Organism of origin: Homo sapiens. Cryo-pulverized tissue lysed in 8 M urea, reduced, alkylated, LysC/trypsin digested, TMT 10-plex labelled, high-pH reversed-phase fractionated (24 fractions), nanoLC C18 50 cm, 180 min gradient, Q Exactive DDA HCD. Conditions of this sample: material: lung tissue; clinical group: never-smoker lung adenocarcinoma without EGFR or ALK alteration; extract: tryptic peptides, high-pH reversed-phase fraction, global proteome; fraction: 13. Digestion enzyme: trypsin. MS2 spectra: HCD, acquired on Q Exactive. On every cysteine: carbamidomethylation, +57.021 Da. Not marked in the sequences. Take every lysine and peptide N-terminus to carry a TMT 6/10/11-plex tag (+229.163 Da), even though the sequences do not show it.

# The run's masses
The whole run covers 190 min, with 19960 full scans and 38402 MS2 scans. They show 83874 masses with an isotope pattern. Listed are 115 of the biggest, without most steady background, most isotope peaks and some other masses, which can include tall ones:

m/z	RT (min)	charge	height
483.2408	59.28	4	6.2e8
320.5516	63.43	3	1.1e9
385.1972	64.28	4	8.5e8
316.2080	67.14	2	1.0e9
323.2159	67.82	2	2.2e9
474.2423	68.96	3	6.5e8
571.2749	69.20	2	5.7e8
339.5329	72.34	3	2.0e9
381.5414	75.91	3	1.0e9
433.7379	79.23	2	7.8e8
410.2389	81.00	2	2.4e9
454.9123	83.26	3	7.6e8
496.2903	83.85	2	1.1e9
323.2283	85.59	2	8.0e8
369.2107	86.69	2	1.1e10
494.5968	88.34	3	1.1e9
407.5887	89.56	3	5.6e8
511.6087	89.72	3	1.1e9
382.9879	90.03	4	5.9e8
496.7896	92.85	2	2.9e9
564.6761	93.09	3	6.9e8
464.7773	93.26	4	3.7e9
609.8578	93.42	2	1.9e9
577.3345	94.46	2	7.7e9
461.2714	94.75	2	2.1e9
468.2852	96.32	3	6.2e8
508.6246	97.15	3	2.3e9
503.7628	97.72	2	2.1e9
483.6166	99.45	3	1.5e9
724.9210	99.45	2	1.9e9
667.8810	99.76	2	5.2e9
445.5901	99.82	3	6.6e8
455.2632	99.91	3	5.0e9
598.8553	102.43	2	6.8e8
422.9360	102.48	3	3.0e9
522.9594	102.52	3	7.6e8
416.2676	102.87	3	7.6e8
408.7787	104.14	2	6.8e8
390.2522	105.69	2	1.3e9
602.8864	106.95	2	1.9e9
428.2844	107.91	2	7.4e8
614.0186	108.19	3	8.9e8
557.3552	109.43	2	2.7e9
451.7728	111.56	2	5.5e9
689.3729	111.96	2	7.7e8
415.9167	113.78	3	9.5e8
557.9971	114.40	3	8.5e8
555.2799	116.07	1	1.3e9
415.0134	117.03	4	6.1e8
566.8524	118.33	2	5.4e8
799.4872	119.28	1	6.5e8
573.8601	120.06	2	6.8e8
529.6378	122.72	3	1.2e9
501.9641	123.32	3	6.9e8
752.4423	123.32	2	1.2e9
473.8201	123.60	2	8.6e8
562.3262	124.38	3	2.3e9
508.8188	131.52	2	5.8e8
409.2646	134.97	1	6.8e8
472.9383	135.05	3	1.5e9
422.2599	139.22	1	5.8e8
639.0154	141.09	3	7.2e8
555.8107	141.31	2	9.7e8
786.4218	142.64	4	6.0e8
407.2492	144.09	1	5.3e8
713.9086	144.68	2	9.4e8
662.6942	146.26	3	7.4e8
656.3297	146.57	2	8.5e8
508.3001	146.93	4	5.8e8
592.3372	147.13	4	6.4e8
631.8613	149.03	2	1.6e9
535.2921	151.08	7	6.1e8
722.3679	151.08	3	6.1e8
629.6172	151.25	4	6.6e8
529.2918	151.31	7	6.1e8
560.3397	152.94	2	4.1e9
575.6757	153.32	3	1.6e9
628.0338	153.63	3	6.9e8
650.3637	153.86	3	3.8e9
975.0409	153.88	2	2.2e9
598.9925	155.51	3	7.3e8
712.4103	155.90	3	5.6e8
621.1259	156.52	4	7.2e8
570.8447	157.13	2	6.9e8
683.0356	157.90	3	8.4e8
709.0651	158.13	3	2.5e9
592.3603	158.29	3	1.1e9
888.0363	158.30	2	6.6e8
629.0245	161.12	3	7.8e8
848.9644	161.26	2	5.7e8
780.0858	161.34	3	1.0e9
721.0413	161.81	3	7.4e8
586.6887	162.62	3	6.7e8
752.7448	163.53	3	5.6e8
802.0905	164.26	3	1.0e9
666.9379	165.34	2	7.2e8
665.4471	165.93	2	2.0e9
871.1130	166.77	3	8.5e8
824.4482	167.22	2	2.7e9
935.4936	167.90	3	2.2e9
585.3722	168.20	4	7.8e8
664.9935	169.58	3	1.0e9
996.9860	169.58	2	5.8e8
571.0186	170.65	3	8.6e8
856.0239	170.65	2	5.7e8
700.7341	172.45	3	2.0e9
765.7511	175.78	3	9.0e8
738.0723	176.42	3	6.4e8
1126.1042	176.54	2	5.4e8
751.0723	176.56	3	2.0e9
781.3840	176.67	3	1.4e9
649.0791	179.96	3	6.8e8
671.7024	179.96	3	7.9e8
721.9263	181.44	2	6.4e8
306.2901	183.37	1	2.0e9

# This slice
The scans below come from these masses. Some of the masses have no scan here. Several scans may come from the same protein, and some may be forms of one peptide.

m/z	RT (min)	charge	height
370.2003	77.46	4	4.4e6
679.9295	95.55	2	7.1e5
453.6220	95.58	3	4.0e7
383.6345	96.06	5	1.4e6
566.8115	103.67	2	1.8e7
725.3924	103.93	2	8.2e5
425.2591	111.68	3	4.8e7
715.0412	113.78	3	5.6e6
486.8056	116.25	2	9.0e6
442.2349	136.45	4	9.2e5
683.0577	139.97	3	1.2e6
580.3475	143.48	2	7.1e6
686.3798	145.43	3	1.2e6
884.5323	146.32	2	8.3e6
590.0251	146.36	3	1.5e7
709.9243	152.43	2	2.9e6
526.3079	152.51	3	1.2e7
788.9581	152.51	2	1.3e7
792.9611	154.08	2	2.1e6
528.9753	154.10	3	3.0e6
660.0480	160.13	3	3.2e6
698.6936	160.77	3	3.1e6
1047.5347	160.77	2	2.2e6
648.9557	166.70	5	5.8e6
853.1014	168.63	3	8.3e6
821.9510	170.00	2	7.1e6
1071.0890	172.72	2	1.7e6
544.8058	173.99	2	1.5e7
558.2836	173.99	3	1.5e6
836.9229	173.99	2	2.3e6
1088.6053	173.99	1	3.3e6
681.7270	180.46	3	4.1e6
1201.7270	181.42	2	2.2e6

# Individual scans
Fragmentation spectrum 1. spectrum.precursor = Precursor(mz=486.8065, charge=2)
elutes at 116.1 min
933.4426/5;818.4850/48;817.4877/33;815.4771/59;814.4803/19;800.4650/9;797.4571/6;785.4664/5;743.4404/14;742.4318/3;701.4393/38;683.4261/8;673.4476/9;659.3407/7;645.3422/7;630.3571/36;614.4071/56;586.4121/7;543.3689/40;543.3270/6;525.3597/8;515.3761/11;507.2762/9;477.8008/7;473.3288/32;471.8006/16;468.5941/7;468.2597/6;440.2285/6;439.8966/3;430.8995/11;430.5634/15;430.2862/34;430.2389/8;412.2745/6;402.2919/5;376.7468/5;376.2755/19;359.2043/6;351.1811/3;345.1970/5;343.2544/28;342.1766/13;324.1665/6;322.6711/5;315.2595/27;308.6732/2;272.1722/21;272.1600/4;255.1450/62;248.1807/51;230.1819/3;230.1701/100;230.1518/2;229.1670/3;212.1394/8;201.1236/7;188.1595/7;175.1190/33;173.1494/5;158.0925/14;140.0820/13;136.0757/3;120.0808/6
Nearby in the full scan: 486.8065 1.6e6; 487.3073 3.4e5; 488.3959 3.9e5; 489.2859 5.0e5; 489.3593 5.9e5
Suggested sequence: ISLASPR (95%)
Fragment ions: [(175.1190, "y1"), (272.1722, "y2"), (359.2043, "y3"), (430.2389, "y4"), (543.3270, "y5"), (630.3571, "y6"), (343.2544, "b1"), (430.2862, "b2"), (543.3689, "b3"), (614.4071, "b4"), (701.4393, "b5"), (158.0925, "y1-NH3"), (255.1450, "y2-NH3"), (342.1766, "y3-NH3"), (412.2745, "b2-H2O"), (525.3597, "b3-H2O"), (683.4261, "b5-H2O"), (315.2595, "a1"), (402.2919, "a2"), (515.3761, "a3"), (586.4121, "a4"), (673.4476, "a5"), (477.8008, "precursor-H2O^2+"), (201.1236, "internal-SL"), (272.1600, "internal-SLA"), (230.1701, "cleaved tag")]

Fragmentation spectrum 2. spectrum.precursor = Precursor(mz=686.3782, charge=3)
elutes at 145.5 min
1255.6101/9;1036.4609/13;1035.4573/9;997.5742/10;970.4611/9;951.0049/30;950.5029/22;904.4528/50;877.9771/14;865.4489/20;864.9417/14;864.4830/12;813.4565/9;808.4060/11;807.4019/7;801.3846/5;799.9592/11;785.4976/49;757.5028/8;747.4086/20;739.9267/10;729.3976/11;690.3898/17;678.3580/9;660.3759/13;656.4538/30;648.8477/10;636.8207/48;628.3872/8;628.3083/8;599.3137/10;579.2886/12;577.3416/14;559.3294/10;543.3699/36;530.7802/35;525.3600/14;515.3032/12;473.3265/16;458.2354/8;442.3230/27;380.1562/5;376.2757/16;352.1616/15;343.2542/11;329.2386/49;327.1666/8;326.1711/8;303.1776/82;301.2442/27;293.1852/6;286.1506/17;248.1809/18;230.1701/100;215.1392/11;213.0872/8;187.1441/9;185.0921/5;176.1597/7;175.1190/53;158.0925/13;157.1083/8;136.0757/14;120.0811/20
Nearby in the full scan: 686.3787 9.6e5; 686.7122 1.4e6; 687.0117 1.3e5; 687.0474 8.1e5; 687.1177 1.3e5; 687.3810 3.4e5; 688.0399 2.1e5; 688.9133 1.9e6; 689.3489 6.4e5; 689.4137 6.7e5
Suggested sequence: VITLEPDRPEVFEQR (99%)
Fragment ions: [(175.1190, "y1"), (303.1776, "y2"), (579.2886, "y4"), (678.3580, "y5"), (807.4019, "y6"), (904.4528, "y7"), (530.7802, "y8^2+"), (636.8207, "y10^2+"), (808.4060, "y13^2+"), (864.9417, "y14^2+"), (329.2386, "b1"), (442.3230, "b2"), (543.3699, "b3"), (656.4538, "b4"), (785.4976, "b5"), (997.5742, "b7"), (577.3416, "b8^2+"), (690.3898, "b10^2+"), (739.9267, "b11^2+"), (813.4565, "b12^2+"), (877.9771, "b13^2+"), (157.1083, "y1-H2O"), (158.0925, "y1-NH3"), (286.1506, "y2-NH3"), (1255.6101, "y10-NH3"), (628.3083, "y10-NH3^2+"), (525.3600, "b3-H2O"), (301.2442, "a1"), (757.5028, "a5"), (185.0921, "internal-PD-CO"), (187.1441, "internal-IT-CO"), (213.0872, "internal-PD"), (215.1392, "internal-IT"), (326.1711, "internal-PEV"), (120.0811, "imm(F)"), (230.1701, "cleaved tag"), (865.4489, "y14^2+ 13C")]

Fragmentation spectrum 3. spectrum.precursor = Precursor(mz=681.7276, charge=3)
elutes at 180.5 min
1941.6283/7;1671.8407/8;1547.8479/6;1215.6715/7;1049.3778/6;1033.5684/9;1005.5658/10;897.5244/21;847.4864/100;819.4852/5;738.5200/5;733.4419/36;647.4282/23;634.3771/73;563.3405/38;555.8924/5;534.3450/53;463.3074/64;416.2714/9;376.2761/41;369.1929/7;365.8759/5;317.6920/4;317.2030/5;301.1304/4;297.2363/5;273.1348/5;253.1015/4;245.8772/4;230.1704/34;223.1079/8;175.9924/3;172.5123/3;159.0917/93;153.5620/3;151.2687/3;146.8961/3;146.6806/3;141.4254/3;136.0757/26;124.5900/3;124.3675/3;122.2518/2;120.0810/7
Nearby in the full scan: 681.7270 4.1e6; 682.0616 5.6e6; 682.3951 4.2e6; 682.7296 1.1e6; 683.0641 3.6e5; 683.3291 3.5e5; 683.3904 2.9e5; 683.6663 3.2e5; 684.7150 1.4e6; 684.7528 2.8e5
Suggested sequence: SVFAVNWISYLASK (99%)
Fragment ions: [(376.2761, "y1"), (463.3074, "y2"), (534.3450, "y3"), (647.4282, "y4"), (897.5244, "y6"), (317.2030, "b1"), (416.2714, "b2"), (563.3405, "b3"), (634.3771, "b4"), (733.4419, "b5"), (847.4864, "b6"), (1033.5684, "b7"), (1215.6715, "b9-H2O"), (1005.5658, "a7"), (273.1348, "internal-NW-CO"), (301.1304, "internal-NW"), (120.0810, "imm(F)"), (136.0757, "imm(Y)"), (159.0917, "imm(W)"), (230.1704, "cleaved tag")]

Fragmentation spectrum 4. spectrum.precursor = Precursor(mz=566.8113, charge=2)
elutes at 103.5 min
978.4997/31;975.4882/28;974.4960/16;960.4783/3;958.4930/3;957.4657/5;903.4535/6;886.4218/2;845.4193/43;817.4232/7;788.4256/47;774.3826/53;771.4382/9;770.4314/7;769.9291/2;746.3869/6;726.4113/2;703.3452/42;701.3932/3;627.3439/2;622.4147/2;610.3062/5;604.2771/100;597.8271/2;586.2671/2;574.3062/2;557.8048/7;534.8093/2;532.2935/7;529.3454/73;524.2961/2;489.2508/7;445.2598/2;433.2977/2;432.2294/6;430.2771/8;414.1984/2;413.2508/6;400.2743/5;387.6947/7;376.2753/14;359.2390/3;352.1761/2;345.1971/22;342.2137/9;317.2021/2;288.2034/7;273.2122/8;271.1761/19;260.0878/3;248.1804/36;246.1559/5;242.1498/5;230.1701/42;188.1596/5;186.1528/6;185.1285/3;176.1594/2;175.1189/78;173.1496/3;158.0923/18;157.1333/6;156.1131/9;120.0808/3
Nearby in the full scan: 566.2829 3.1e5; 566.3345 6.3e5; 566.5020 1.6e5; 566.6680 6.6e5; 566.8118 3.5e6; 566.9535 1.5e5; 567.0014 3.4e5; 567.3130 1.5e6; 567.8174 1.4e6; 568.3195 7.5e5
Suggested sequence: DSGDVAALR (99%)
Fragment ions: [(175.1189, "y1"), (288.2034, "y2"), (359.2390, "y3"), (430.2771, "y4"), (529.3454, "y5"), (701.3932, "y7"), (788.4256, "y8"), (345.1971, "b1"), (432.2294, "b2"), (489.2508, "b3"), (604.2771, "b4"), (703.3452, "b5"), (774.3826, "b6"), (845.4193, "b7"), (158.0923, "y1-NH3"), (271.1761, "y2-NH3"), (342.2137, "y3-NH3"), (413.2508, "y4-NH3"), (627.3439, "y6-NH3"), (586.2671, "b4-H2O"), (317.2021, "a1"), (746.3869, "a6"), (817.4232, "a7"), (557.8048, "precursor-H2O^2+"), (157.1333, "internal-AL-CO"), (185.1285, "internal-AL"), (242.1498, "internal-VAA"), (260.0878, "internal-SGD"), (230.1701, "cleaved tag")]

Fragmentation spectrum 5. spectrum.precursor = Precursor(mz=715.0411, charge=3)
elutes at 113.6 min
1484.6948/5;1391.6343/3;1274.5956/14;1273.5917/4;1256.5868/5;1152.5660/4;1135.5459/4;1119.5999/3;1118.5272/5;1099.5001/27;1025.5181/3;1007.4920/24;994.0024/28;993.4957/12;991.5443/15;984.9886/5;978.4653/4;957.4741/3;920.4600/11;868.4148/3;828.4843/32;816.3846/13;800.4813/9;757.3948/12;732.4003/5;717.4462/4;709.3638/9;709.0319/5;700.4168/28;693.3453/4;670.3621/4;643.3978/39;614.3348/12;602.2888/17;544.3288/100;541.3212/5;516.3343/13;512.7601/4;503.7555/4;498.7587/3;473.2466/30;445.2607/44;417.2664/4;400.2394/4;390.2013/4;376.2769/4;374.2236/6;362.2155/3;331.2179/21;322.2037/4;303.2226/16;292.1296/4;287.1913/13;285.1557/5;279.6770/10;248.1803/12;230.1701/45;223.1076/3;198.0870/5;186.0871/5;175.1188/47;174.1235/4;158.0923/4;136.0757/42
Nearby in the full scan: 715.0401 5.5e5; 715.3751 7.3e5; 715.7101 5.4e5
Suggested sequence: GSAVVGQYQSYSEQVRR (99%)
Fragment ions: [(175.1188, "y1"), (331.2179, "y2"), (279.6770, "y4^2+"), (512.7601, "y8^2+"), (1152.5660, "y9"), (287.1913, "b1"), (374.2236, "b2"), (445.2607, "b3"), (544.3288, "b4"), (643.3978, "b5"), (700.4168, "b6"), (828.4843, "b7"), (991.5443, "b8"), (1119.5999, "b9"), (158.0923, "y1-NH3"), (541.3212, "y4-NH3"), (670.3621, "y5-NH3"), (757.3948, "y6-NH3"), (920.4600, "y7-NH3"), (1007.4920, "y8-NH3"), (503.7555, "y8-H2O^2+"), (1135.5459, "y9-NH3"), (417.2664, "a3"), (516.3343, "a4"), (800.4813, "a7"), (709.0319, "precursor-H2O^3+"), (709.3638, "precursor-NH3^3+"), (186.0871, "internal-GQ"), (285.1557, "internal-VGQ"), (292.1296, "internal-QY"), (136.0757, "imm(Y)"), (230.1701, "cleaved tag")]

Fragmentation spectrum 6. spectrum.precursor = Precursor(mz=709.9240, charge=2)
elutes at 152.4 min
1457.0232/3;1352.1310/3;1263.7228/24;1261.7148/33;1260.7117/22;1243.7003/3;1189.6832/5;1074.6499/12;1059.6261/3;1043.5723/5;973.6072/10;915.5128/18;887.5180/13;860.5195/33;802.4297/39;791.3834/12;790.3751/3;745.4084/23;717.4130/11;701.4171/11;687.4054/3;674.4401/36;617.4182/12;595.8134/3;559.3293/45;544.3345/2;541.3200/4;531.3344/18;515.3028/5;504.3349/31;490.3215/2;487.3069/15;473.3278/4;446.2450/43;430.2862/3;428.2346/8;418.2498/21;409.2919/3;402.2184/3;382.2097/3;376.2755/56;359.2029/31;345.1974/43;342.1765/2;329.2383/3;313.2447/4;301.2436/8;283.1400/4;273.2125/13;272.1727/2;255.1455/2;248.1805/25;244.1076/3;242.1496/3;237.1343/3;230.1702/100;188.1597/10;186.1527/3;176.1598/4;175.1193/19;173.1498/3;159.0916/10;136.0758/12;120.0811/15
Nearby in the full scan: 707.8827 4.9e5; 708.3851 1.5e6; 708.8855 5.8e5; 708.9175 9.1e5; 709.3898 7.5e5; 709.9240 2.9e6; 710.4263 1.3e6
Suggested sequence: DTLWGIQK (99%)
Fragment ions: [(376.2755, "y1"), (504.3349, "y2"), (617.4182, "y3"), (674.4401, "y4"), (860.5195, "y5"), (973.6072, "y6"), (487.3069, "y6^2+"), (1074.6499, "y7"), (345.1974, "b1"), (446.2450, "b2"), (559.3293, "b3"), (745.4084, "b4"), (802.4297, "b5"), (915.5128, "b6"), (1043.5723, "b7"), (428.2346, "b2-H2O"), (541.3200, "b3-H2O"), (418.2498, "a2"), (531.3344, "a3"), (717.4130, "a4"), (887.5180, "a6"), (701.4171, "precursor-NH3^2+"), (242.1496, "internal-IQ"), (244.1076, "internal-WG"), (159.0916, "imm(W)"), (230.1702, "cleaved tag")]

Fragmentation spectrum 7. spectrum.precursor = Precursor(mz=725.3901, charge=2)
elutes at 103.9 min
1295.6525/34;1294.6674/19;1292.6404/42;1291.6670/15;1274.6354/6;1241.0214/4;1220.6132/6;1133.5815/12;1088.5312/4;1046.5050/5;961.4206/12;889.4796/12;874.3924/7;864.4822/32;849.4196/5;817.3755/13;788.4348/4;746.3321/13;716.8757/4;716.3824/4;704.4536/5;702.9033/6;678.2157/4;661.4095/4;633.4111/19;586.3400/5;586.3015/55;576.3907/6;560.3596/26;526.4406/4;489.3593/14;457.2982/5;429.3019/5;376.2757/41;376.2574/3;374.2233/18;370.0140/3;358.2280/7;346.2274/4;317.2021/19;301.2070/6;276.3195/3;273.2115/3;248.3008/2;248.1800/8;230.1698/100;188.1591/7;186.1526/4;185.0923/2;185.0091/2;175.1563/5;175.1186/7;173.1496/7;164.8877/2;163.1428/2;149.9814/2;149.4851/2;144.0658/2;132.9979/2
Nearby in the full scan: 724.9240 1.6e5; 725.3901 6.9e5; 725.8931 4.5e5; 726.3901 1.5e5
Suggested sequence: SGPDCAGSLK (99%)
Fragment ions: [(376.2757, "y1"), (489.3593, "y2"), (576.3907, "y3"), (633.4111, "y4"), (704.4536, "y5"), (864.4822, "y6"), (1133.5815, "y9"), (317.2021, "b1"), (374.2233, "b2"), (586.3015, "b4"), (746.3321, "b5"), (817.3755, "b6"), (874.3924, "b7"), (961.4206, "b8"), (346.2274, "a2"), (716.3824, "precursor-H2O^2+"), (716.8757, "precursor-NH3^2+"), (230.1698, "cleaved tag")]

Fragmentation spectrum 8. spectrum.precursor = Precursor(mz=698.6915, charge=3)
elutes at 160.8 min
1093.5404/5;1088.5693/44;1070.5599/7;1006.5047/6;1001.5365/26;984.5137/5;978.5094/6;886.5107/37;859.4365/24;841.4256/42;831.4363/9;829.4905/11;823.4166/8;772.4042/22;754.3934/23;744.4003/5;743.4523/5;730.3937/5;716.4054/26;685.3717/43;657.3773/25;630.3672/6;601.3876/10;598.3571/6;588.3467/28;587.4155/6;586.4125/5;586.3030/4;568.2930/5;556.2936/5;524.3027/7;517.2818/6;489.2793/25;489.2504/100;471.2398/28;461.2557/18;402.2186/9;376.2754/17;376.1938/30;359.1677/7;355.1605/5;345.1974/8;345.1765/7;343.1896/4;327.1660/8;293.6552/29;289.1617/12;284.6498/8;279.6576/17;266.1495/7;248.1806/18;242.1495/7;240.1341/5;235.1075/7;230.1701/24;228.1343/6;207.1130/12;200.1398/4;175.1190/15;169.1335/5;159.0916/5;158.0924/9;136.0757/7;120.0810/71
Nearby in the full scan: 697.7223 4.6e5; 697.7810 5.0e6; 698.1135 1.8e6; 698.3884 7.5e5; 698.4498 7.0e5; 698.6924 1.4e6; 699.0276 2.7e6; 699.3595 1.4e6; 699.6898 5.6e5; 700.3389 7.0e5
Suggested sequence: DGSPVSSFSN[Deamidated]GLQVLSGGR (99%)
Fragment ions: [(175.1190, "y1"), (289.1617, "y3"), (376.1938, "y4"), (489.2793, "y5"), (588.3467, "y6"), (716.4054, "y7"), (829.4905, "y8"), (886.5107, "y9"), (1001.5365, "y10"), (1088.5693, "y11"), (345.1974, "b1"), (402.2186, "b2"), (489.2504, "b3"), (586.3030, "b4"), (685.3717, "b5"), (772.4042, "b6"), (859.4365, "b7"), (1006.5047, "b8"), (1093.5404, "b9"), (158.0924, "y1-NH3"), (359.1677, "y4-NH3"), (984.5137, "y10-NH3"), (1070.5599, "y11-H2O"), (471.2398, "b3-H2O"), (568.2930, "b4-H2O"), (754.3934, "b6-H2O"), (841.4256, "b7-H2O"), (461.2557, "a3"), (657.3773, "a5"), (831.4363, "a7"), (978.5094, "a8"), (200.1398, "internal-QV-CO"), (207.1130, "internal-SF-CO"), (228.1343, "internal-QV"), (235.1075, "internal-SF"), (242.1495, "internal-LQ"), (120.0810, "imm(F)"), (230.1701, "cleaved tag")]

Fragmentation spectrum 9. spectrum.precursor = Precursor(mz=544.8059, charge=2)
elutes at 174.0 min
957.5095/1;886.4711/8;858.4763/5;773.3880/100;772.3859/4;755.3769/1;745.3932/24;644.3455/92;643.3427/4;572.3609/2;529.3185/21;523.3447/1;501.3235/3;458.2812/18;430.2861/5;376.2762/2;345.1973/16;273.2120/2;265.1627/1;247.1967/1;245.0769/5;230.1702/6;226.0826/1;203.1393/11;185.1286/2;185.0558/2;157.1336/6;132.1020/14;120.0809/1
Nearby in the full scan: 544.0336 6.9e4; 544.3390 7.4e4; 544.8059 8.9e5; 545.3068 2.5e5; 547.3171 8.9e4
Suggested sequence: DLADELAL (99%)
Fragment ions: [(132.1020, "y1"), (203.1393, "y2"), (345.1973, "b1"), (458.2812, "b2"), (529.3185, "b3"), (644.3455, "b4"), (773.3880, "b5"), (886.4711, "b6"), (957.5095, "b7"), (185.1286, "y2-H2O"), (755.3769, "b5-H2O"), (430.2861, "a2"), (501.3235, "a3"), (745.3932, "a5"), (858.4763, "a6"), (245.0769, "internal-DE"), (230.1702, "cleaved tag")]

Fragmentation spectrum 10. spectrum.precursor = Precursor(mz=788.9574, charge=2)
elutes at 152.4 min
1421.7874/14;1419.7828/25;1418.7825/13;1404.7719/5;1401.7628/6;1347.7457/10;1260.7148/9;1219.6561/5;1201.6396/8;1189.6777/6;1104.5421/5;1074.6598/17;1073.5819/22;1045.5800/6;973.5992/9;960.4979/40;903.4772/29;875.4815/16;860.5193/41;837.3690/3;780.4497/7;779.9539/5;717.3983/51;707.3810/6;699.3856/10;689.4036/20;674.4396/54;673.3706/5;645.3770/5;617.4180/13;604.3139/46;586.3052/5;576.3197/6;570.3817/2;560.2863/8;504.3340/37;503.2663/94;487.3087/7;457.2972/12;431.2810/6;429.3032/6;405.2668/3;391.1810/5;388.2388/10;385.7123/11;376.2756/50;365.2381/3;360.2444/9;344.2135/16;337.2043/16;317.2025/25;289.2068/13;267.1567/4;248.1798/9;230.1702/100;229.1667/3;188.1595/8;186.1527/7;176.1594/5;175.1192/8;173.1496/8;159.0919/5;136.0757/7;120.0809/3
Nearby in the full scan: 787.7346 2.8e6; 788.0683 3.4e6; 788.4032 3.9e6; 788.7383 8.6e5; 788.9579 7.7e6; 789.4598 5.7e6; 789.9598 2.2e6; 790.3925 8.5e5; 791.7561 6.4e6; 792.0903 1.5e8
Against scan 6, the neutral mass is about 158.07 Da heavier. The peaks in common include that scan's y1, y2, y3, y4, y5, y6, y6^2+ and y7. Shifted by that mass: scan 6's b1 to 503.2663 (b3 here), b2 to 604.3139 (b4 here), b3 to 717.3983 (b5 here), b4 to 903.4772 (b6 here), b5 to 960.4979 (b7 here).
Suggested sequence: SADTLWGIQK (99%)
Fragment ions: [(376.2756, "y1"), (504.3340, "y2"), (617.4180, "y3"), (674.4396, "y4"), (860.5193, "y5"), (973.5992, "y6"), (487.3087, "y6^2+"), (1074.6598, "y7"), (1189.6777, "y8"), (1260.7148, "y9"), (317.2025, "b1"), (388.2388, "b2"), (503.2663, "b3"), (604.3139, "b4"), (717.3983, "b5"), (903.4772, "b6"), (960.4979, "b7"), (1073.5819, "b8"), (1201.6396, "b9"), (586.3052, "b4-H2O"), (699.3856, "b5-H2O"), (289.2068, "a1"), (360.2444, "a2"), (576.3197, "a4"), (689.4036, "a5"), (875.4815, "a6"), (779.9539, "precursor-H2O^2+"), (780.4497, "precursor-NH3^2+"), (159.0919, "imm(W)"), (230.1702, "cleaved tag")]

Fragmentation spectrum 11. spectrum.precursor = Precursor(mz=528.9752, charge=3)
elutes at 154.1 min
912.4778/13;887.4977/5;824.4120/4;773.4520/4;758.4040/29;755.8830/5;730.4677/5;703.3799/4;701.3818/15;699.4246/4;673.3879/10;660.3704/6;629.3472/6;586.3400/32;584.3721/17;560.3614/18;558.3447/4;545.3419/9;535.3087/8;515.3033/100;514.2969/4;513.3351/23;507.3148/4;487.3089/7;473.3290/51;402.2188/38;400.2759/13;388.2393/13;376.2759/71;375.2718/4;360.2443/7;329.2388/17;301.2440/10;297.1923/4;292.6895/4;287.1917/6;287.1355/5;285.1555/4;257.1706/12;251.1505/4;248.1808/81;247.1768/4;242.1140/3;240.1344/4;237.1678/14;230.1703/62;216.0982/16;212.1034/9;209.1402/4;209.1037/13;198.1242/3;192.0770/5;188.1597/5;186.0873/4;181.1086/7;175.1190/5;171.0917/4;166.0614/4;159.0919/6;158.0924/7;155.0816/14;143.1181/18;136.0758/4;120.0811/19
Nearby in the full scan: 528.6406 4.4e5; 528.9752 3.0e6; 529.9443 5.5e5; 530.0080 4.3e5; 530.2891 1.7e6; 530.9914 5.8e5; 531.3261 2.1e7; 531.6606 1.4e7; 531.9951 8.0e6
Suggested sequence: GDLWGPGLSPK (99%)
Fragment ions: [(376.2759, "y1"), (473.3290, "y2"), (237.1678, "y2^2+"), (560.3614, "y3"), (730.4677, "y5"), (287.1917, "b1"), (402.2188, "b2"), (515.3033, "b3"), (701.3818, "b4"), (758.4040, "b5"), (912.4778, "b7"), (487.3089, "a3"), (673.3879, "a4"), (155.0816, "internal-GP"), (212.1034, "internal-GPG"), (159.0919, "imm(W)"), (230.1703, "cleaved tag")]

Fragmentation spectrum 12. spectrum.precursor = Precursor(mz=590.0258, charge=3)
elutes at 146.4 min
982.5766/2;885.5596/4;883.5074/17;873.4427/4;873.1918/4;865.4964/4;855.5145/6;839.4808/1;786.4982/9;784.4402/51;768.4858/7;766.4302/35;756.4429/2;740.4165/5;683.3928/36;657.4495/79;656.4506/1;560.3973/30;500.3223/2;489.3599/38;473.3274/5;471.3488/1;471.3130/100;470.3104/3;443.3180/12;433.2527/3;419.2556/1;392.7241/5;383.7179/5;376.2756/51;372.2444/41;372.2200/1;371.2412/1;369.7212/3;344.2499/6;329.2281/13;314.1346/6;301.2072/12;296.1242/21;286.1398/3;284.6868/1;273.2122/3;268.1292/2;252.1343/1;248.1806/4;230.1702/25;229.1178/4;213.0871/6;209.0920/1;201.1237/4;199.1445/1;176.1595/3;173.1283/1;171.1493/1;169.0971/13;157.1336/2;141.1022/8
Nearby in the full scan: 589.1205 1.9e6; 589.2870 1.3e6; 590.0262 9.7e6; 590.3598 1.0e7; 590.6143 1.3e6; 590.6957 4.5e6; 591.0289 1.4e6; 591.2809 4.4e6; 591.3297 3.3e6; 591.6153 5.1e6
Suggested sequence: AAVPDTVVEPALK (99%)
Fragment ions: [(376.2756, "y1"), (489.3599, "y2"), (560.3973, "y3"), (657.4495, "y4"), (329.2281, "y4^2+"), (786.4982, "y5"), (885.5596, "y6"), (301.2072, "b1"), (372.2444, "b2"), (471.3130, "b3"), (683.3928, "b5"), (784.4402, "b6"), (883.5074, "b7"), (982.5766, "b8"), (471.3488, "y2-H2O"), (768.4858, "y5-H2O"), (766.4302, "b6-H2O"), (865.4964, "b7-H2O"), (273.2122, "a1"), (344.2499, "a2"), (443.3180, "a3"), (756.4429, "a6"), (855.5145, "a7"), (141.1022, "internal-PA-CO"), (169.0971, "internal-PA"), (171.1493, "internal-VV-CO"), (173.1283, "internal-TV-CO"), (199.1445, "internal-VV"), (201.1237, "internal-TV"), (213.0871, "internal-PD"), (229.1178, "internal-VE"), (296.1242, "internal-PDT-H2O"), (314.1346, "internal-PDT"), (230.1702, "cleaved tag")]

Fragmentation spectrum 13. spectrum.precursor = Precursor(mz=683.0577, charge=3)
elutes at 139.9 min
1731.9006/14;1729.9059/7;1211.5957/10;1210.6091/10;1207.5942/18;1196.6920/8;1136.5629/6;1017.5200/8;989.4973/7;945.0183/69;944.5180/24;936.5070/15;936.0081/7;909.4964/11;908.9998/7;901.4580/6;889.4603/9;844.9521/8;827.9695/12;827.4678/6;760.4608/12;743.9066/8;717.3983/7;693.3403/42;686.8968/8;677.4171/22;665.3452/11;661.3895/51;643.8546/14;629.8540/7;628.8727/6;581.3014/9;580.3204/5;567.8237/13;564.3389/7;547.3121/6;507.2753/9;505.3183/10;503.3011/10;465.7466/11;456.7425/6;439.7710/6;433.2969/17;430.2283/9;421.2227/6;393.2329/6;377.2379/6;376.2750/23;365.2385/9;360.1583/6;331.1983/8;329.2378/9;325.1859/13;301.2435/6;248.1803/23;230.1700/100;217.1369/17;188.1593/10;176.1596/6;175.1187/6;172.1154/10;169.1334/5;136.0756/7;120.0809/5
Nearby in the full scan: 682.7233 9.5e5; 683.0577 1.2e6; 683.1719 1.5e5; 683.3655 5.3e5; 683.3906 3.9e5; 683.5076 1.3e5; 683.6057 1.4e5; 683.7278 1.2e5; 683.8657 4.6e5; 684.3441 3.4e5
Suggested sequence: YNGEPVQIRVPMGK picked at isotope +1 (99%)
Fragment ions: [(376.2750, "y1"), (433.2969, "y2"), (564.3389, "y3"), (661.3895, "y4"), (331.1983, "y4^2+"), (760.4608, "y5"), (677.4171, "y10^2+"), (827.4678, "y13^2+"), (393.2329, "b1"), (507.2753, "b2"), (693.3403, "b4"), (889.4603, "b6"), (1017.5200, "b7"), (643.8546, "b9^2+"), (547.3121, "y3-NH3"), (365.2385, "a1"), (665.3452, "a4"), (325.1859, "internal-PVQ"), (136.0756, "imm(Y)"), (230.1700, "cleaved tag"), (827.9695, "y13^2+ 13C")]

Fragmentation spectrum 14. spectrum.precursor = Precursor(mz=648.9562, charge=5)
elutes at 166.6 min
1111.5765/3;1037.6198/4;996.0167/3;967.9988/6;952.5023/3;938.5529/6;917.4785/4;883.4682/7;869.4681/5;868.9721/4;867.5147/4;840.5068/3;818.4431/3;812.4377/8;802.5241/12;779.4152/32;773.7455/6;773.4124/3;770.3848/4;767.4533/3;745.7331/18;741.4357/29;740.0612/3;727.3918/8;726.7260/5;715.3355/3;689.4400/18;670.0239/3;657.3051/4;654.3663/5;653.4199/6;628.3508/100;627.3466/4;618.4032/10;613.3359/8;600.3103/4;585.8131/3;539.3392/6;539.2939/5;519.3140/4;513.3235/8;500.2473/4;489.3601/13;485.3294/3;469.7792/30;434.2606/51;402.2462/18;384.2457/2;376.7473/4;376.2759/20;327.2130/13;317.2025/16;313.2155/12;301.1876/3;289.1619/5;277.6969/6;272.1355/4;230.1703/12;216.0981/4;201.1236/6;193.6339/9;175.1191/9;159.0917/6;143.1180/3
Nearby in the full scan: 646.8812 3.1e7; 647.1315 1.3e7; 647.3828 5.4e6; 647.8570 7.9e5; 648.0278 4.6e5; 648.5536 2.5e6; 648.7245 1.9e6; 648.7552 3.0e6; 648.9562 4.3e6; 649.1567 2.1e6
Suggested sequence: SPVDIVTGGISPVRDLDRLLQDM[Oxidation]DINR picked at isotope +1 (75%); or SPVDIVTGGISP[Oxidation]VRDLDRLLQDMDINR picked at isotope +1 (10%)
Fragment ions for the first candidate: [(175.1191, "y1"), (289.1619, "y2"), (402.2462, "y3"), (317.2025, "b1"), (513.3235, "b3"), (628.3508, "b4"), (741.4357, "b5"), (840.5068, "b6"), (272.1355, "y2-NH3"), (500.2473, "y4-NH3"), (600.3103, "y5-CH4SO"), (715.3355, "y6-CH4SO"), (485.3294, "a3"), (216.0981, "internal-TGG"), (230.1703, "cleaved tag")]

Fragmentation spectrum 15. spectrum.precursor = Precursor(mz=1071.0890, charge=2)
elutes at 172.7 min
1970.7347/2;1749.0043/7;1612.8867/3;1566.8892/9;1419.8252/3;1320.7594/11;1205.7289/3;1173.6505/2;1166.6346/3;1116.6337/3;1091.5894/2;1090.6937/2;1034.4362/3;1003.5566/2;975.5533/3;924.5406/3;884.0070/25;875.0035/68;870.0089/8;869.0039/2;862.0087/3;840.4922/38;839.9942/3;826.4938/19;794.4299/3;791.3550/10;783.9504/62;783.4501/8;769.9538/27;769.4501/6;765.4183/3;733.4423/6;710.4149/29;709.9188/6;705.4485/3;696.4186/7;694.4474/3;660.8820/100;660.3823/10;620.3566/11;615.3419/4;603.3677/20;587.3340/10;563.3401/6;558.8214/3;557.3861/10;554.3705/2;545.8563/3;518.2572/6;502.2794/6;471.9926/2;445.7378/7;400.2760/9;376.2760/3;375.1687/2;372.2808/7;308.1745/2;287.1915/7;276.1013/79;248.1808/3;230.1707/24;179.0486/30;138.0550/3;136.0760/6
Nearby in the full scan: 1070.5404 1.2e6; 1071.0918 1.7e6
Suggested sequence: GLYGIKDDVFLSVPC (99%)
Fragment ions: [(179.0486, "y1"), (276.1013, "y2"), (375.1687, "y3"), (287.1915, "b1"), (400.2760, "b2"), (563.3401, "b3"), (620.3566, "b4"), (733.4423, "b5"), (1090.6937, "b6"), (1205.7289, "b7"), (603.3677, "b7^2+"), (1320.7594, "b8"), (660.8820, "b8^2+"), (1419.8252, "b9"), (710.4149, "b9^2+"), (1566.8892, "b10"), (783.9504, "b10^2+"), (840.4922, "b11^2+"), (884.0070, "b12^2+"), (1749.0043, "b12-H2O"), (875.0035, "b12-H2O^2+"), (924.5406, "b13-H2O^2+"), (372.2808, "a2"), (705.4485, "a5"), (136.0760, "imm(Y)"), (230.1707, "cleaved tag")]

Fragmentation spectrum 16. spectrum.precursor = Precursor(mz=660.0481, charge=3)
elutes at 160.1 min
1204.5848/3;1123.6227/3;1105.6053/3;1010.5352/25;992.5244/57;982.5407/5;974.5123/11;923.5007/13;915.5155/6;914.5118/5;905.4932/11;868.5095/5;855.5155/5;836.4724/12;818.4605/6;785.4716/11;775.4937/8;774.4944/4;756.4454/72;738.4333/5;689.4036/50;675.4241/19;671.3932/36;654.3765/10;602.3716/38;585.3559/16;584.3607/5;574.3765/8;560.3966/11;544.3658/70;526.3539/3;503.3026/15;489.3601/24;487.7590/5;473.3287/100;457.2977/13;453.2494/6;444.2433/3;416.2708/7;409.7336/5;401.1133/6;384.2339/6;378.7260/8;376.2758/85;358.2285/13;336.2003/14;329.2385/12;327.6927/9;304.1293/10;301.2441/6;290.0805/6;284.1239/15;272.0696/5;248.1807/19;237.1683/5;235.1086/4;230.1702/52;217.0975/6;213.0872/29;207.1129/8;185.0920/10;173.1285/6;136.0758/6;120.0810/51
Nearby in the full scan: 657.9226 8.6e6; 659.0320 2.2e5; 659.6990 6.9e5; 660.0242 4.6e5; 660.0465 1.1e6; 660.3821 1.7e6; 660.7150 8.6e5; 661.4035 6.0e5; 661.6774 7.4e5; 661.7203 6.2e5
Suggested sequence: VSSVSFSSIVPDAPK (99%)
Fragment ions: [(376.2758, "y1"), (473.3287, "y2"), (237.1683, "y2^2+"), (544.3658, "y3"), (756.4454, "y5"), (378.7260, "y5^2+"), (855.5155, "y6"), (329.2385, "b1"), (416.2708, "b2"), (503.3026, "b3"), (602.3716, "b4"), (689.4036, "b5"), (836.4724, "b6"), (923.5007, "b7"), (1010.5352, "b8"), (1123.6227, "b9"), (526.3539, "y3-H2O"), (584.3607, "b4-H2O"), (671.3932, "b5-H2O"), (818.4605, "b6-H2O"), (905.4932, "b7-H2O"), (992.5244, "b8-H2O"), (1105.6053, "b9-H2O"), (301.2441, "a1"), (574.3765, "a4"), (982.5407, "a8"), (654.3765, "precursor-NH3^3+"), (185.0920, "internal-PD-CO"), (207.1129, "internal-SF-CO"), (213.0872, "internal-PD"), (217.0975, "internal-SF-H2O"), (235.1086, "internal-SF"), (284.1239, "internal-PDA"), (120.0810, "imm(F)"), (230.1702, "cleaved tag")]

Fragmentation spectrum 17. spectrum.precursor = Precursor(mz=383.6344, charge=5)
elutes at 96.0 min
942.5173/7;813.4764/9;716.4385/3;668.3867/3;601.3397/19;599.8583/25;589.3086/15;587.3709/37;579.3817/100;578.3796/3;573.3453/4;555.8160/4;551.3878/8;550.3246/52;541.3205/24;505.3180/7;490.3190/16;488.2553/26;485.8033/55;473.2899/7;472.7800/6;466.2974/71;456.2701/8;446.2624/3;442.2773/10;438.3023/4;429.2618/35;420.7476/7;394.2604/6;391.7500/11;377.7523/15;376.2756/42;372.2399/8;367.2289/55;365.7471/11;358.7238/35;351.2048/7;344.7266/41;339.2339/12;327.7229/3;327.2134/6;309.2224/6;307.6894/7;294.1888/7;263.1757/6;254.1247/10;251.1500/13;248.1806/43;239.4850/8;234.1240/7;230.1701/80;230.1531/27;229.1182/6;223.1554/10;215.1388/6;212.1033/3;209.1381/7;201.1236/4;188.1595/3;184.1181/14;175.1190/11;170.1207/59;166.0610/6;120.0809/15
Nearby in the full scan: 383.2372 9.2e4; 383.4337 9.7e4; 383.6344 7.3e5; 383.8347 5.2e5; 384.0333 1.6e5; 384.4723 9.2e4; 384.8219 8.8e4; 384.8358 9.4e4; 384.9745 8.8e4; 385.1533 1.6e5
Suggested sequence: HVLHVQ[Deamidated]LNRPNK (98%)
Fragment ions: [(376.2756, "y1"), (490.3190, "y2"), (587.3709, "y3"), (294.1888, "y3^2+"), (372.2399, "y4^2+"), (429.2618, "y5^2+"), (485.8033, "y6^2+"), (550.3246, "y7^2+"), (599.8583, "y8^2+"), (668.3867, "y9^2+"), (367.2289, "b1"), (184.1181, "b1^2+"), (466.2974, "b2"), (579.3817, "b3"), (716.4385, "b4"), (358.7238, "b4^2+"), (239.4850, "b4^3+"), (472.7800, "b6^2+"), (473.2899, "y2-NH3"), (420.7476, "y5-NH3^2+"), (339.2339, "a1"), (438.3023, "a2"), (551.3878, "a3"), (201.1236, "internal-VQ[Deamidated]-CO"), (212.1033, "internal-PN"), (223.1554, "internal-LH-CO"), (229.1182, "internal-VQ[Deamidated]"), (251.1500, "internal-LH"), (230.1701, "cleaved tag")]

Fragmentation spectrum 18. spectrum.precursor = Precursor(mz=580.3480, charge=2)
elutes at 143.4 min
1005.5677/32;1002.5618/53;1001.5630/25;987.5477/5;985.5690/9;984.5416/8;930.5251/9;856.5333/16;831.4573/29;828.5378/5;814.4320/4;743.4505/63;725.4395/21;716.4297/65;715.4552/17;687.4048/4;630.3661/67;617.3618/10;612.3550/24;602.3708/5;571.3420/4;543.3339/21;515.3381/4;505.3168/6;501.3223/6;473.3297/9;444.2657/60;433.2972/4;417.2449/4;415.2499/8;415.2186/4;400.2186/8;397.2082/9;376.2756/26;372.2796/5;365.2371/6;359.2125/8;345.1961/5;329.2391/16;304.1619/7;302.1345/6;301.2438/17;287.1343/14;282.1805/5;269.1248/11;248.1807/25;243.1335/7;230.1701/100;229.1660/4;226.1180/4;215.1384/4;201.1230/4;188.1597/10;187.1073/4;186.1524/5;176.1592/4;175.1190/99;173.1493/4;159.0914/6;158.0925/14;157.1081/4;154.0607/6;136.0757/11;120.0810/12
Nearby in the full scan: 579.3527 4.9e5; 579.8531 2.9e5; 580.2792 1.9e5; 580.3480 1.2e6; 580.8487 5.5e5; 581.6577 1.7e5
Suggested sequence: VDVSLIER (99%)
Fragment ions: [(175.1190, "y1"), (304.1619, "y2"), (417.2449, "y3"), (617.3618, "y5"), (716.4297, "y6"), (831.4573, "y7"), (329.2391, "b1"), (444.2657, "b2"), (543.3339, "b3"), (630.3661, "b4"), (743.4505, "b5"), (856.5333, "b6"), (985.5690, "b7"), (157.1081, "y1-H2O"), (158.0925, "y1-NH3"), (287.1343, "y2-NH3"), (400.2186, "y3-NH3"), (814.4320, "y7-NH3"), (612.3550, "b4-H2O"), (725.4395, "b5-H2O"), (301.2438, "a1"), (515.3381, "a3"), (602.3708, "a4"), (715.4552, "a5"), (828.5378, "a6"), (571.3420, "precursor-H2O^2+"), (187.1073, "internal-VS"), (201.1230, "internal-SL"), (215.1384, "internal-IE-CO"), (243.1335, "internal-IE"), (302.1345, "internal-DVS"), (415.2186, "internal-DVSL"), (230.1701, "cleaved tag")]

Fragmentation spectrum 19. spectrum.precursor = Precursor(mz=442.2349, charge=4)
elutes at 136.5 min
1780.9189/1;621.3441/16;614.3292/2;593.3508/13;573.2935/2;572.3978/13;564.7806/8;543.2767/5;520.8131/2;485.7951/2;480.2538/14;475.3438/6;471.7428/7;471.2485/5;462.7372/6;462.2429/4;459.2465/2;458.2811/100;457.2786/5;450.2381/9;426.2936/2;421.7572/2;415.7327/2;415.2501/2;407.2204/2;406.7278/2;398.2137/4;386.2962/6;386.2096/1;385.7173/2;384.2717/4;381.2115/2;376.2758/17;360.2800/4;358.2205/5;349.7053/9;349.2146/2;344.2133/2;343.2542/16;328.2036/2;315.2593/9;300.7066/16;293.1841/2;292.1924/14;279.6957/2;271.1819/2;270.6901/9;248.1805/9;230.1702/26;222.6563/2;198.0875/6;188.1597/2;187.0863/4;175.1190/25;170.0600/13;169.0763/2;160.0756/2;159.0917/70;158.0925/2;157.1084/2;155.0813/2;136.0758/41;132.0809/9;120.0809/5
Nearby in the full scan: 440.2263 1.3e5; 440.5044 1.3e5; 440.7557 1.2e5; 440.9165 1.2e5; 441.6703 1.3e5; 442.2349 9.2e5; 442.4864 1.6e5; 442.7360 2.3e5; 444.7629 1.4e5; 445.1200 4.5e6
Suggested sequence: LDYWEDDLRRR (98%)
Fragment ions: [(175.1190, "y1"), (300.7066, "y4^2+"), (358.2205, "y5^2+"), (415.7327, "y6^2+"), (480.2538, "y7^2+"), (573.2935, "y8^2+"), (343.2542, "b1"), (458.2811, "b2"), (621.3441, "b3"), (157.1084, "y1-H2O"), (158.0925, "y1-NH3"), (292.1924, "y4-NH3^2+"), (349.2146, "y5-H2O^2+"), (349.7053, "y5-NH3^2+"), (406.7278, "y6-H2O^2+"), (407.2204, "y6-NH3^2+"), (471.2485, "y7-H2O^2+"), (471.7428, "y7-NH3^2+"), (564.7806, "y8-NH3^2+"), (315.2593, "a1"), (593.3508, "a3"), (426.2936, "internal-LRR"), (136.0758, "imm(Y)"), (159.0917, "imm(W)"), (230.1702, "cleaved tag")]

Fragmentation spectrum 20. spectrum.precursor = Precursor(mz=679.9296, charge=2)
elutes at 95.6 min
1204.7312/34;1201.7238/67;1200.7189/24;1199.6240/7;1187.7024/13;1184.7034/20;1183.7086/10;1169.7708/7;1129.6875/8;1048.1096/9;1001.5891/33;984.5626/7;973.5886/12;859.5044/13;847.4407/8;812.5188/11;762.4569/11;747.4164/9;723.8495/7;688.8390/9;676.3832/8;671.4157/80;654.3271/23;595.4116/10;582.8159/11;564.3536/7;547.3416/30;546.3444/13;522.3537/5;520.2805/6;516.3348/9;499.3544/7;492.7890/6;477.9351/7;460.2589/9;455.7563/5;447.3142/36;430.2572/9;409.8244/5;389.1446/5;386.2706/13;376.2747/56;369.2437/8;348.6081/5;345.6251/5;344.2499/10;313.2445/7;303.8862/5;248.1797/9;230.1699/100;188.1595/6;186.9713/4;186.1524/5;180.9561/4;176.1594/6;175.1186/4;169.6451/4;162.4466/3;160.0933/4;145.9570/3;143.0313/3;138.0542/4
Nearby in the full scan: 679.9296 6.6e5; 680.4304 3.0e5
Suggested sequence: RLIAEGNK (98%)
Fragment ions: [(376.2747, "y1"), (547.3416, "y3"), (676.3832, "y4"), (747.4164, "y5"), (973.5886, "y7"), (386.2706, "b1"), (499.3544, "b2"), (812.5188, "b5"), (595.4116, "b3-NH3"), (671.4157, "precursor-NH3^2+"), (230.1699, "cleaved tag")]

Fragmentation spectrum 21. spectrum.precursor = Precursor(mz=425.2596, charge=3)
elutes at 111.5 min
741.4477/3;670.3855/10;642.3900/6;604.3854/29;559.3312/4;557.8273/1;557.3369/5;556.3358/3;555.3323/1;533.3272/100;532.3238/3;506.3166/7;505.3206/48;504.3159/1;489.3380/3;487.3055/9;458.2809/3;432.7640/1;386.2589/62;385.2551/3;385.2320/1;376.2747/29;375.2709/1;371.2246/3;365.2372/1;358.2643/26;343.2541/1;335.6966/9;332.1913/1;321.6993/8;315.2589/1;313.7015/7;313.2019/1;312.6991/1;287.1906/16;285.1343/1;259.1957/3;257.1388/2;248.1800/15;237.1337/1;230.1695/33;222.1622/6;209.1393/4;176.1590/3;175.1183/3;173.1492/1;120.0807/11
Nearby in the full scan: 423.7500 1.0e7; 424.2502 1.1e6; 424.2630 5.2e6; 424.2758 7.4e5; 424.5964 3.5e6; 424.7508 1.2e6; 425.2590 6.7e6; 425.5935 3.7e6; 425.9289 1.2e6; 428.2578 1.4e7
Suggested sequence: GVFHVEK (99%)
Fragment ions: [(376.2747, "y1"), (505.3206, "y2"), (604.3854, "y3"), (741.4477, "y4"), (371.2246, "y4^2+"), (287.1906, "b1"), (386.2589, "b2"), (533.3272, "b3"), (670.3855, "b4"), (335.6966, "b4^2+"), (385.2320, "b5^2+"), (487.3055, "y2-H2O"), (259.1957, "a1"), (358.2643, "a2"), (642.3900, "a4"), (209.1393, "internal-HV-CO"), (237.1337, "internal-HV"), (257.1388, "internal-FH-CO"), (285.1343, "internal-FH"), (120.0807, "imm(F)"), (230.1695, "cleaved tag")]

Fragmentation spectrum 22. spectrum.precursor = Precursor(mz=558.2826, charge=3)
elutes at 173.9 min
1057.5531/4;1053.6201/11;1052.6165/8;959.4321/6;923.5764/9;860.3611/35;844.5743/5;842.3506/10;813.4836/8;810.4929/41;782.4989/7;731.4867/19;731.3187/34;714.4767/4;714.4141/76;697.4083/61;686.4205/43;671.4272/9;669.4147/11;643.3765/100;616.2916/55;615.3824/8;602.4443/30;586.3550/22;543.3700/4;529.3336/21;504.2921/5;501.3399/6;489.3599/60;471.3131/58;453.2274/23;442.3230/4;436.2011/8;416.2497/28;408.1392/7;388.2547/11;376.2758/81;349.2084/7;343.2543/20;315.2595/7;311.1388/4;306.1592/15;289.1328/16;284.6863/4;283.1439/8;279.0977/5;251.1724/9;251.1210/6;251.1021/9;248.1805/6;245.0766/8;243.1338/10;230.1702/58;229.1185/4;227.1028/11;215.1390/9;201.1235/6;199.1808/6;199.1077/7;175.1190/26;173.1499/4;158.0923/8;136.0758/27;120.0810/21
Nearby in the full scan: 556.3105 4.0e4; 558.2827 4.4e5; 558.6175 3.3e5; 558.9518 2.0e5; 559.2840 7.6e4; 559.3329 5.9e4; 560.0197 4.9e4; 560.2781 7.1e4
Suggested sequence: WLGGAVEDYFMR (99%)
Fragment ions: [(175.1190, "y1"), (306.1592, "y2"), (453.2274, "y3"), (616.2916, "y4"), (731.3187, "y5"), (860.3611, "y6"), (959.4321, "y7"), (416.2497, "b1"), (529.3336, "b2"), (586.3550, "b3"), (643.3765, "b4"), (714.4141, "b5"), (813.4836, "b6"), (1057.5531, "b8"), (158.0923, "y1-NH3"), (289.1328, "y2-NH3"), (436.2011, "y3-NH3"), (842.3506, "y6-H2O"), (388.2547, "a1"), (501.3399, "a2"), (615.3824, "a4"), (686.4205, "a5"), (201.1235, "internal-VE-CO"), (229.1185, "internal-VE"), (245.0766, "internal-ED"), (251.1021, "internal-DY-CO"), (279.0977, "internal-DY"), (283.1439, "internal-YF-CO"), (311.1388, "internal-YF"), (408.1392, "internal-EDY"), (120.0810, "imm(F)"), (136.0758, "imm(Y)"), (230.1702, "cleaved tag")]

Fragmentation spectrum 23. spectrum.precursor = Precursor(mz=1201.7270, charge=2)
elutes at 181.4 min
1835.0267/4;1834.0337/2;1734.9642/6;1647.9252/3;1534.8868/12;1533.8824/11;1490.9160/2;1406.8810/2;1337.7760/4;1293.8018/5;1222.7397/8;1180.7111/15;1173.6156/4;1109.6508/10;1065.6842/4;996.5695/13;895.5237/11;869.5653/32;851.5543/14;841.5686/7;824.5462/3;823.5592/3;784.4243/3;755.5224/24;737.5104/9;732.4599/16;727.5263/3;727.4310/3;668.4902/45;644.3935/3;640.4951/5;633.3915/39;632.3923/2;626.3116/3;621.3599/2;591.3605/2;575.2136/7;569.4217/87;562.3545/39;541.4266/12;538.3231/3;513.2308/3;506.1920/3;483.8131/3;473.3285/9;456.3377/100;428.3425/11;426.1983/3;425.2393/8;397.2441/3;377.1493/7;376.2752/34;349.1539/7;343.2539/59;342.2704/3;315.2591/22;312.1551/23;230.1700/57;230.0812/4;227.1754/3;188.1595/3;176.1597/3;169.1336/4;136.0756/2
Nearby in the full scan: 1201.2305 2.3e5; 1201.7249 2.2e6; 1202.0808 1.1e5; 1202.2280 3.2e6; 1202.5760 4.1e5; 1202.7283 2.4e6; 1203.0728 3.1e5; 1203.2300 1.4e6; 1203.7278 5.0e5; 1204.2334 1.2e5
Suggested sequence: LLIVSNPVDILTYVAWK (85%); or LIIVSNPVDILTYVAWK (15%)
Fragment ions for the first candidate: [(376.2752, "y1"), (562.3545, "y2"), (633.3915, "y3"), (732.4599, "y4"), (895.5237, "y5"), (996.5695, "y6"), (1109.6508, "y7"), (1222.7397, "y8"), (1337.7760, "y9"), (1533.8824, "y11"), (1647.9252, "y12"), (1734.9642, "y13"), (1834.0337, "y14"), (343.2539, "b1"), (456.3377, "b2"), (569.4217, "b3"), (668.4902, "b4"), (755.5224, "b5"), (869.5653, "b6"), (1065.6842, "b8"), (1180.7111, "b9"), (1293.8018, "b10"), (1406.8810, "b11"), (737.5104, "b5-H2O"), (851.5543, "b6-H2O"), (315.2591, "a1"), (428.3425, "a2"), (541.4266, "a3"), (640.4951, "a4"), (727.5263, "a5"), (841.5686, "a6"), (227.1754, "internal-LI"), (312.1551, "internal-PVD"), (425.2393, "internal-PVDI"), (426.1983, "internal-NPVD"), (538.3231, "internal-PVDIL"), (136.0756, "imm(Y)"), (230.1700, "cleaved tag"), (1534.8868, "y11 13C"), (1835.0267, "y14 13C")]

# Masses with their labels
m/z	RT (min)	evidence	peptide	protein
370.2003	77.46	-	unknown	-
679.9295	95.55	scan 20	RLIAEGNK	PGM2
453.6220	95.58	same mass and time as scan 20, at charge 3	RLIAEGNK	PGM2
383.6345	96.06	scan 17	HVLHVQ[Deamidated]LNRPNK	ECH1
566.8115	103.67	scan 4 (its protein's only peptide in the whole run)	DSGDVAALR	STAT3 (rests on one peptide)
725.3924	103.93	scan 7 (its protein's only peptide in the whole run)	SGPDCAGSLK	SYNPO2 (rests on one peptide)
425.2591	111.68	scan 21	GVFHVEK	CD44
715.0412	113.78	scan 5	GSAVVGQYQSYSEQVRR	H6PD
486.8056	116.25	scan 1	ISLASPR	LRBA (or a close relative)
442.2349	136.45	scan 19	LDYWEDDLRRR	LRBA (or a close relative)
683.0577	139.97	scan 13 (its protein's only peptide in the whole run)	YNGEPVQIRVPMGK picked at isotope +1	VIL1 (rests on one peptide)
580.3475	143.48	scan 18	VDVSLIER	VPS53
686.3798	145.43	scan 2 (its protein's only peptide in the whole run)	VITLEPDRPEVFEQR	TTC13 (rests on one peptide)
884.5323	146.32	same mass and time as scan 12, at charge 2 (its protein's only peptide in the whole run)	AAVPDTVVEPALK	VIL1 (rests on one peptide)
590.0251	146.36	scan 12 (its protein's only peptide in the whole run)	AAVPDTVVEPALK	VIL1 (rests on one peptide)
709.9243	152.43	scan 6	DTLWGIQK	LDHA
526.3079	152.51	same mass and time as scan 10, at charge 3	SADTLWGIQK	LDHA
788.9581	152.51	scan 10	SADTLWGIQK	LDHA
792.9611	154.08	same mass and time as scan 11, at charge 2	GDLWGPGLSPK	HMCN1
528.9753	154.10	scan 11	GDLWGPGLSPK	HMCN1
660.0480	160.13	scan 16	VSSVSFSSIVPDAPK	HMCN1
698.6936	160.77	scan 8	DGSPVSSFSN[Deamidated]GLQVLSGGR	HMCN1
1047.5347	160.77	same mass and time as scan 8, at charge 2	DGSPVSSFSN[Deamidated]GLQVLSGGR	HMCN1
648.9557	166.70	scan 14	SPVDIVTGGISPVRDLDRLLQDM[Oxidation]DINR picked at isotope +1 (site uncertain)	LRBA
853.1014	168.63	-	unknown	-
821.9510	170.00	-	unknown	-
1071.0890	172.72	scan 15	GLYGIKDDVFLSVPC	LDHA
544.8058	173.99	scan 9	DLADELAL	LDHA (or a close relative)
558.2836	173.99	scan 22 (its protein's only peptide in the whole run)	WLGGAVEDYFMR	TSR2 (rests on one peptide)
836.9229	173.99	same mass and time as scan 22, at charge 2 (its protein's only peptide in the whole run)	WLGGAVEDYFMR	TSR2 (rests on one peptide)
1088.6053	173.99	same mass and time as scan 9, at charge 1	DLADELAL	LDHA (or a close relative)
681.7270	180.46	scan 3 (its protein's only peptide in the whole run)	SVFAVNWISYLASK	FAP (rests on one peptide)
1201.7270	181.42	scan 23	LLIVSNPVDILTYVAWK	LDHA (or a close relative)

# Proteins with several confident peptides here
- Scans 1, 14 and 19: 3 peptides of Lipopolysaccharide-responsive and beige-like anchor protein (LRBA, P50851). These scans cover residues 1488-1514, 1982-1992 and 2197-2203 of its 2863 residues. 2 of the peptides could also come from a close relative.
- Scans 6, 9, 10, 15 and 23: 5 peptides of L-lactate dehydrogenase A chain (LDHA, P00338). These scans cover residues 43-50, 133-149, 279-293 and 319-328 of its 332 residues. 2 of the peptides could also come from a close relative.
- Scans 8, 11 and 16: 3 peptides of Hemicentin-1 (HMCN1, Q96RW7). These scans cover residues 418-432, 2048-2066 and 2672-2682 of its 5635 residues.
- Scans 12 and 13: 2 peptides of Villin-1 (VIL1, P09327). These scans cover residues 238-250 and 470-483 of its 827 residues.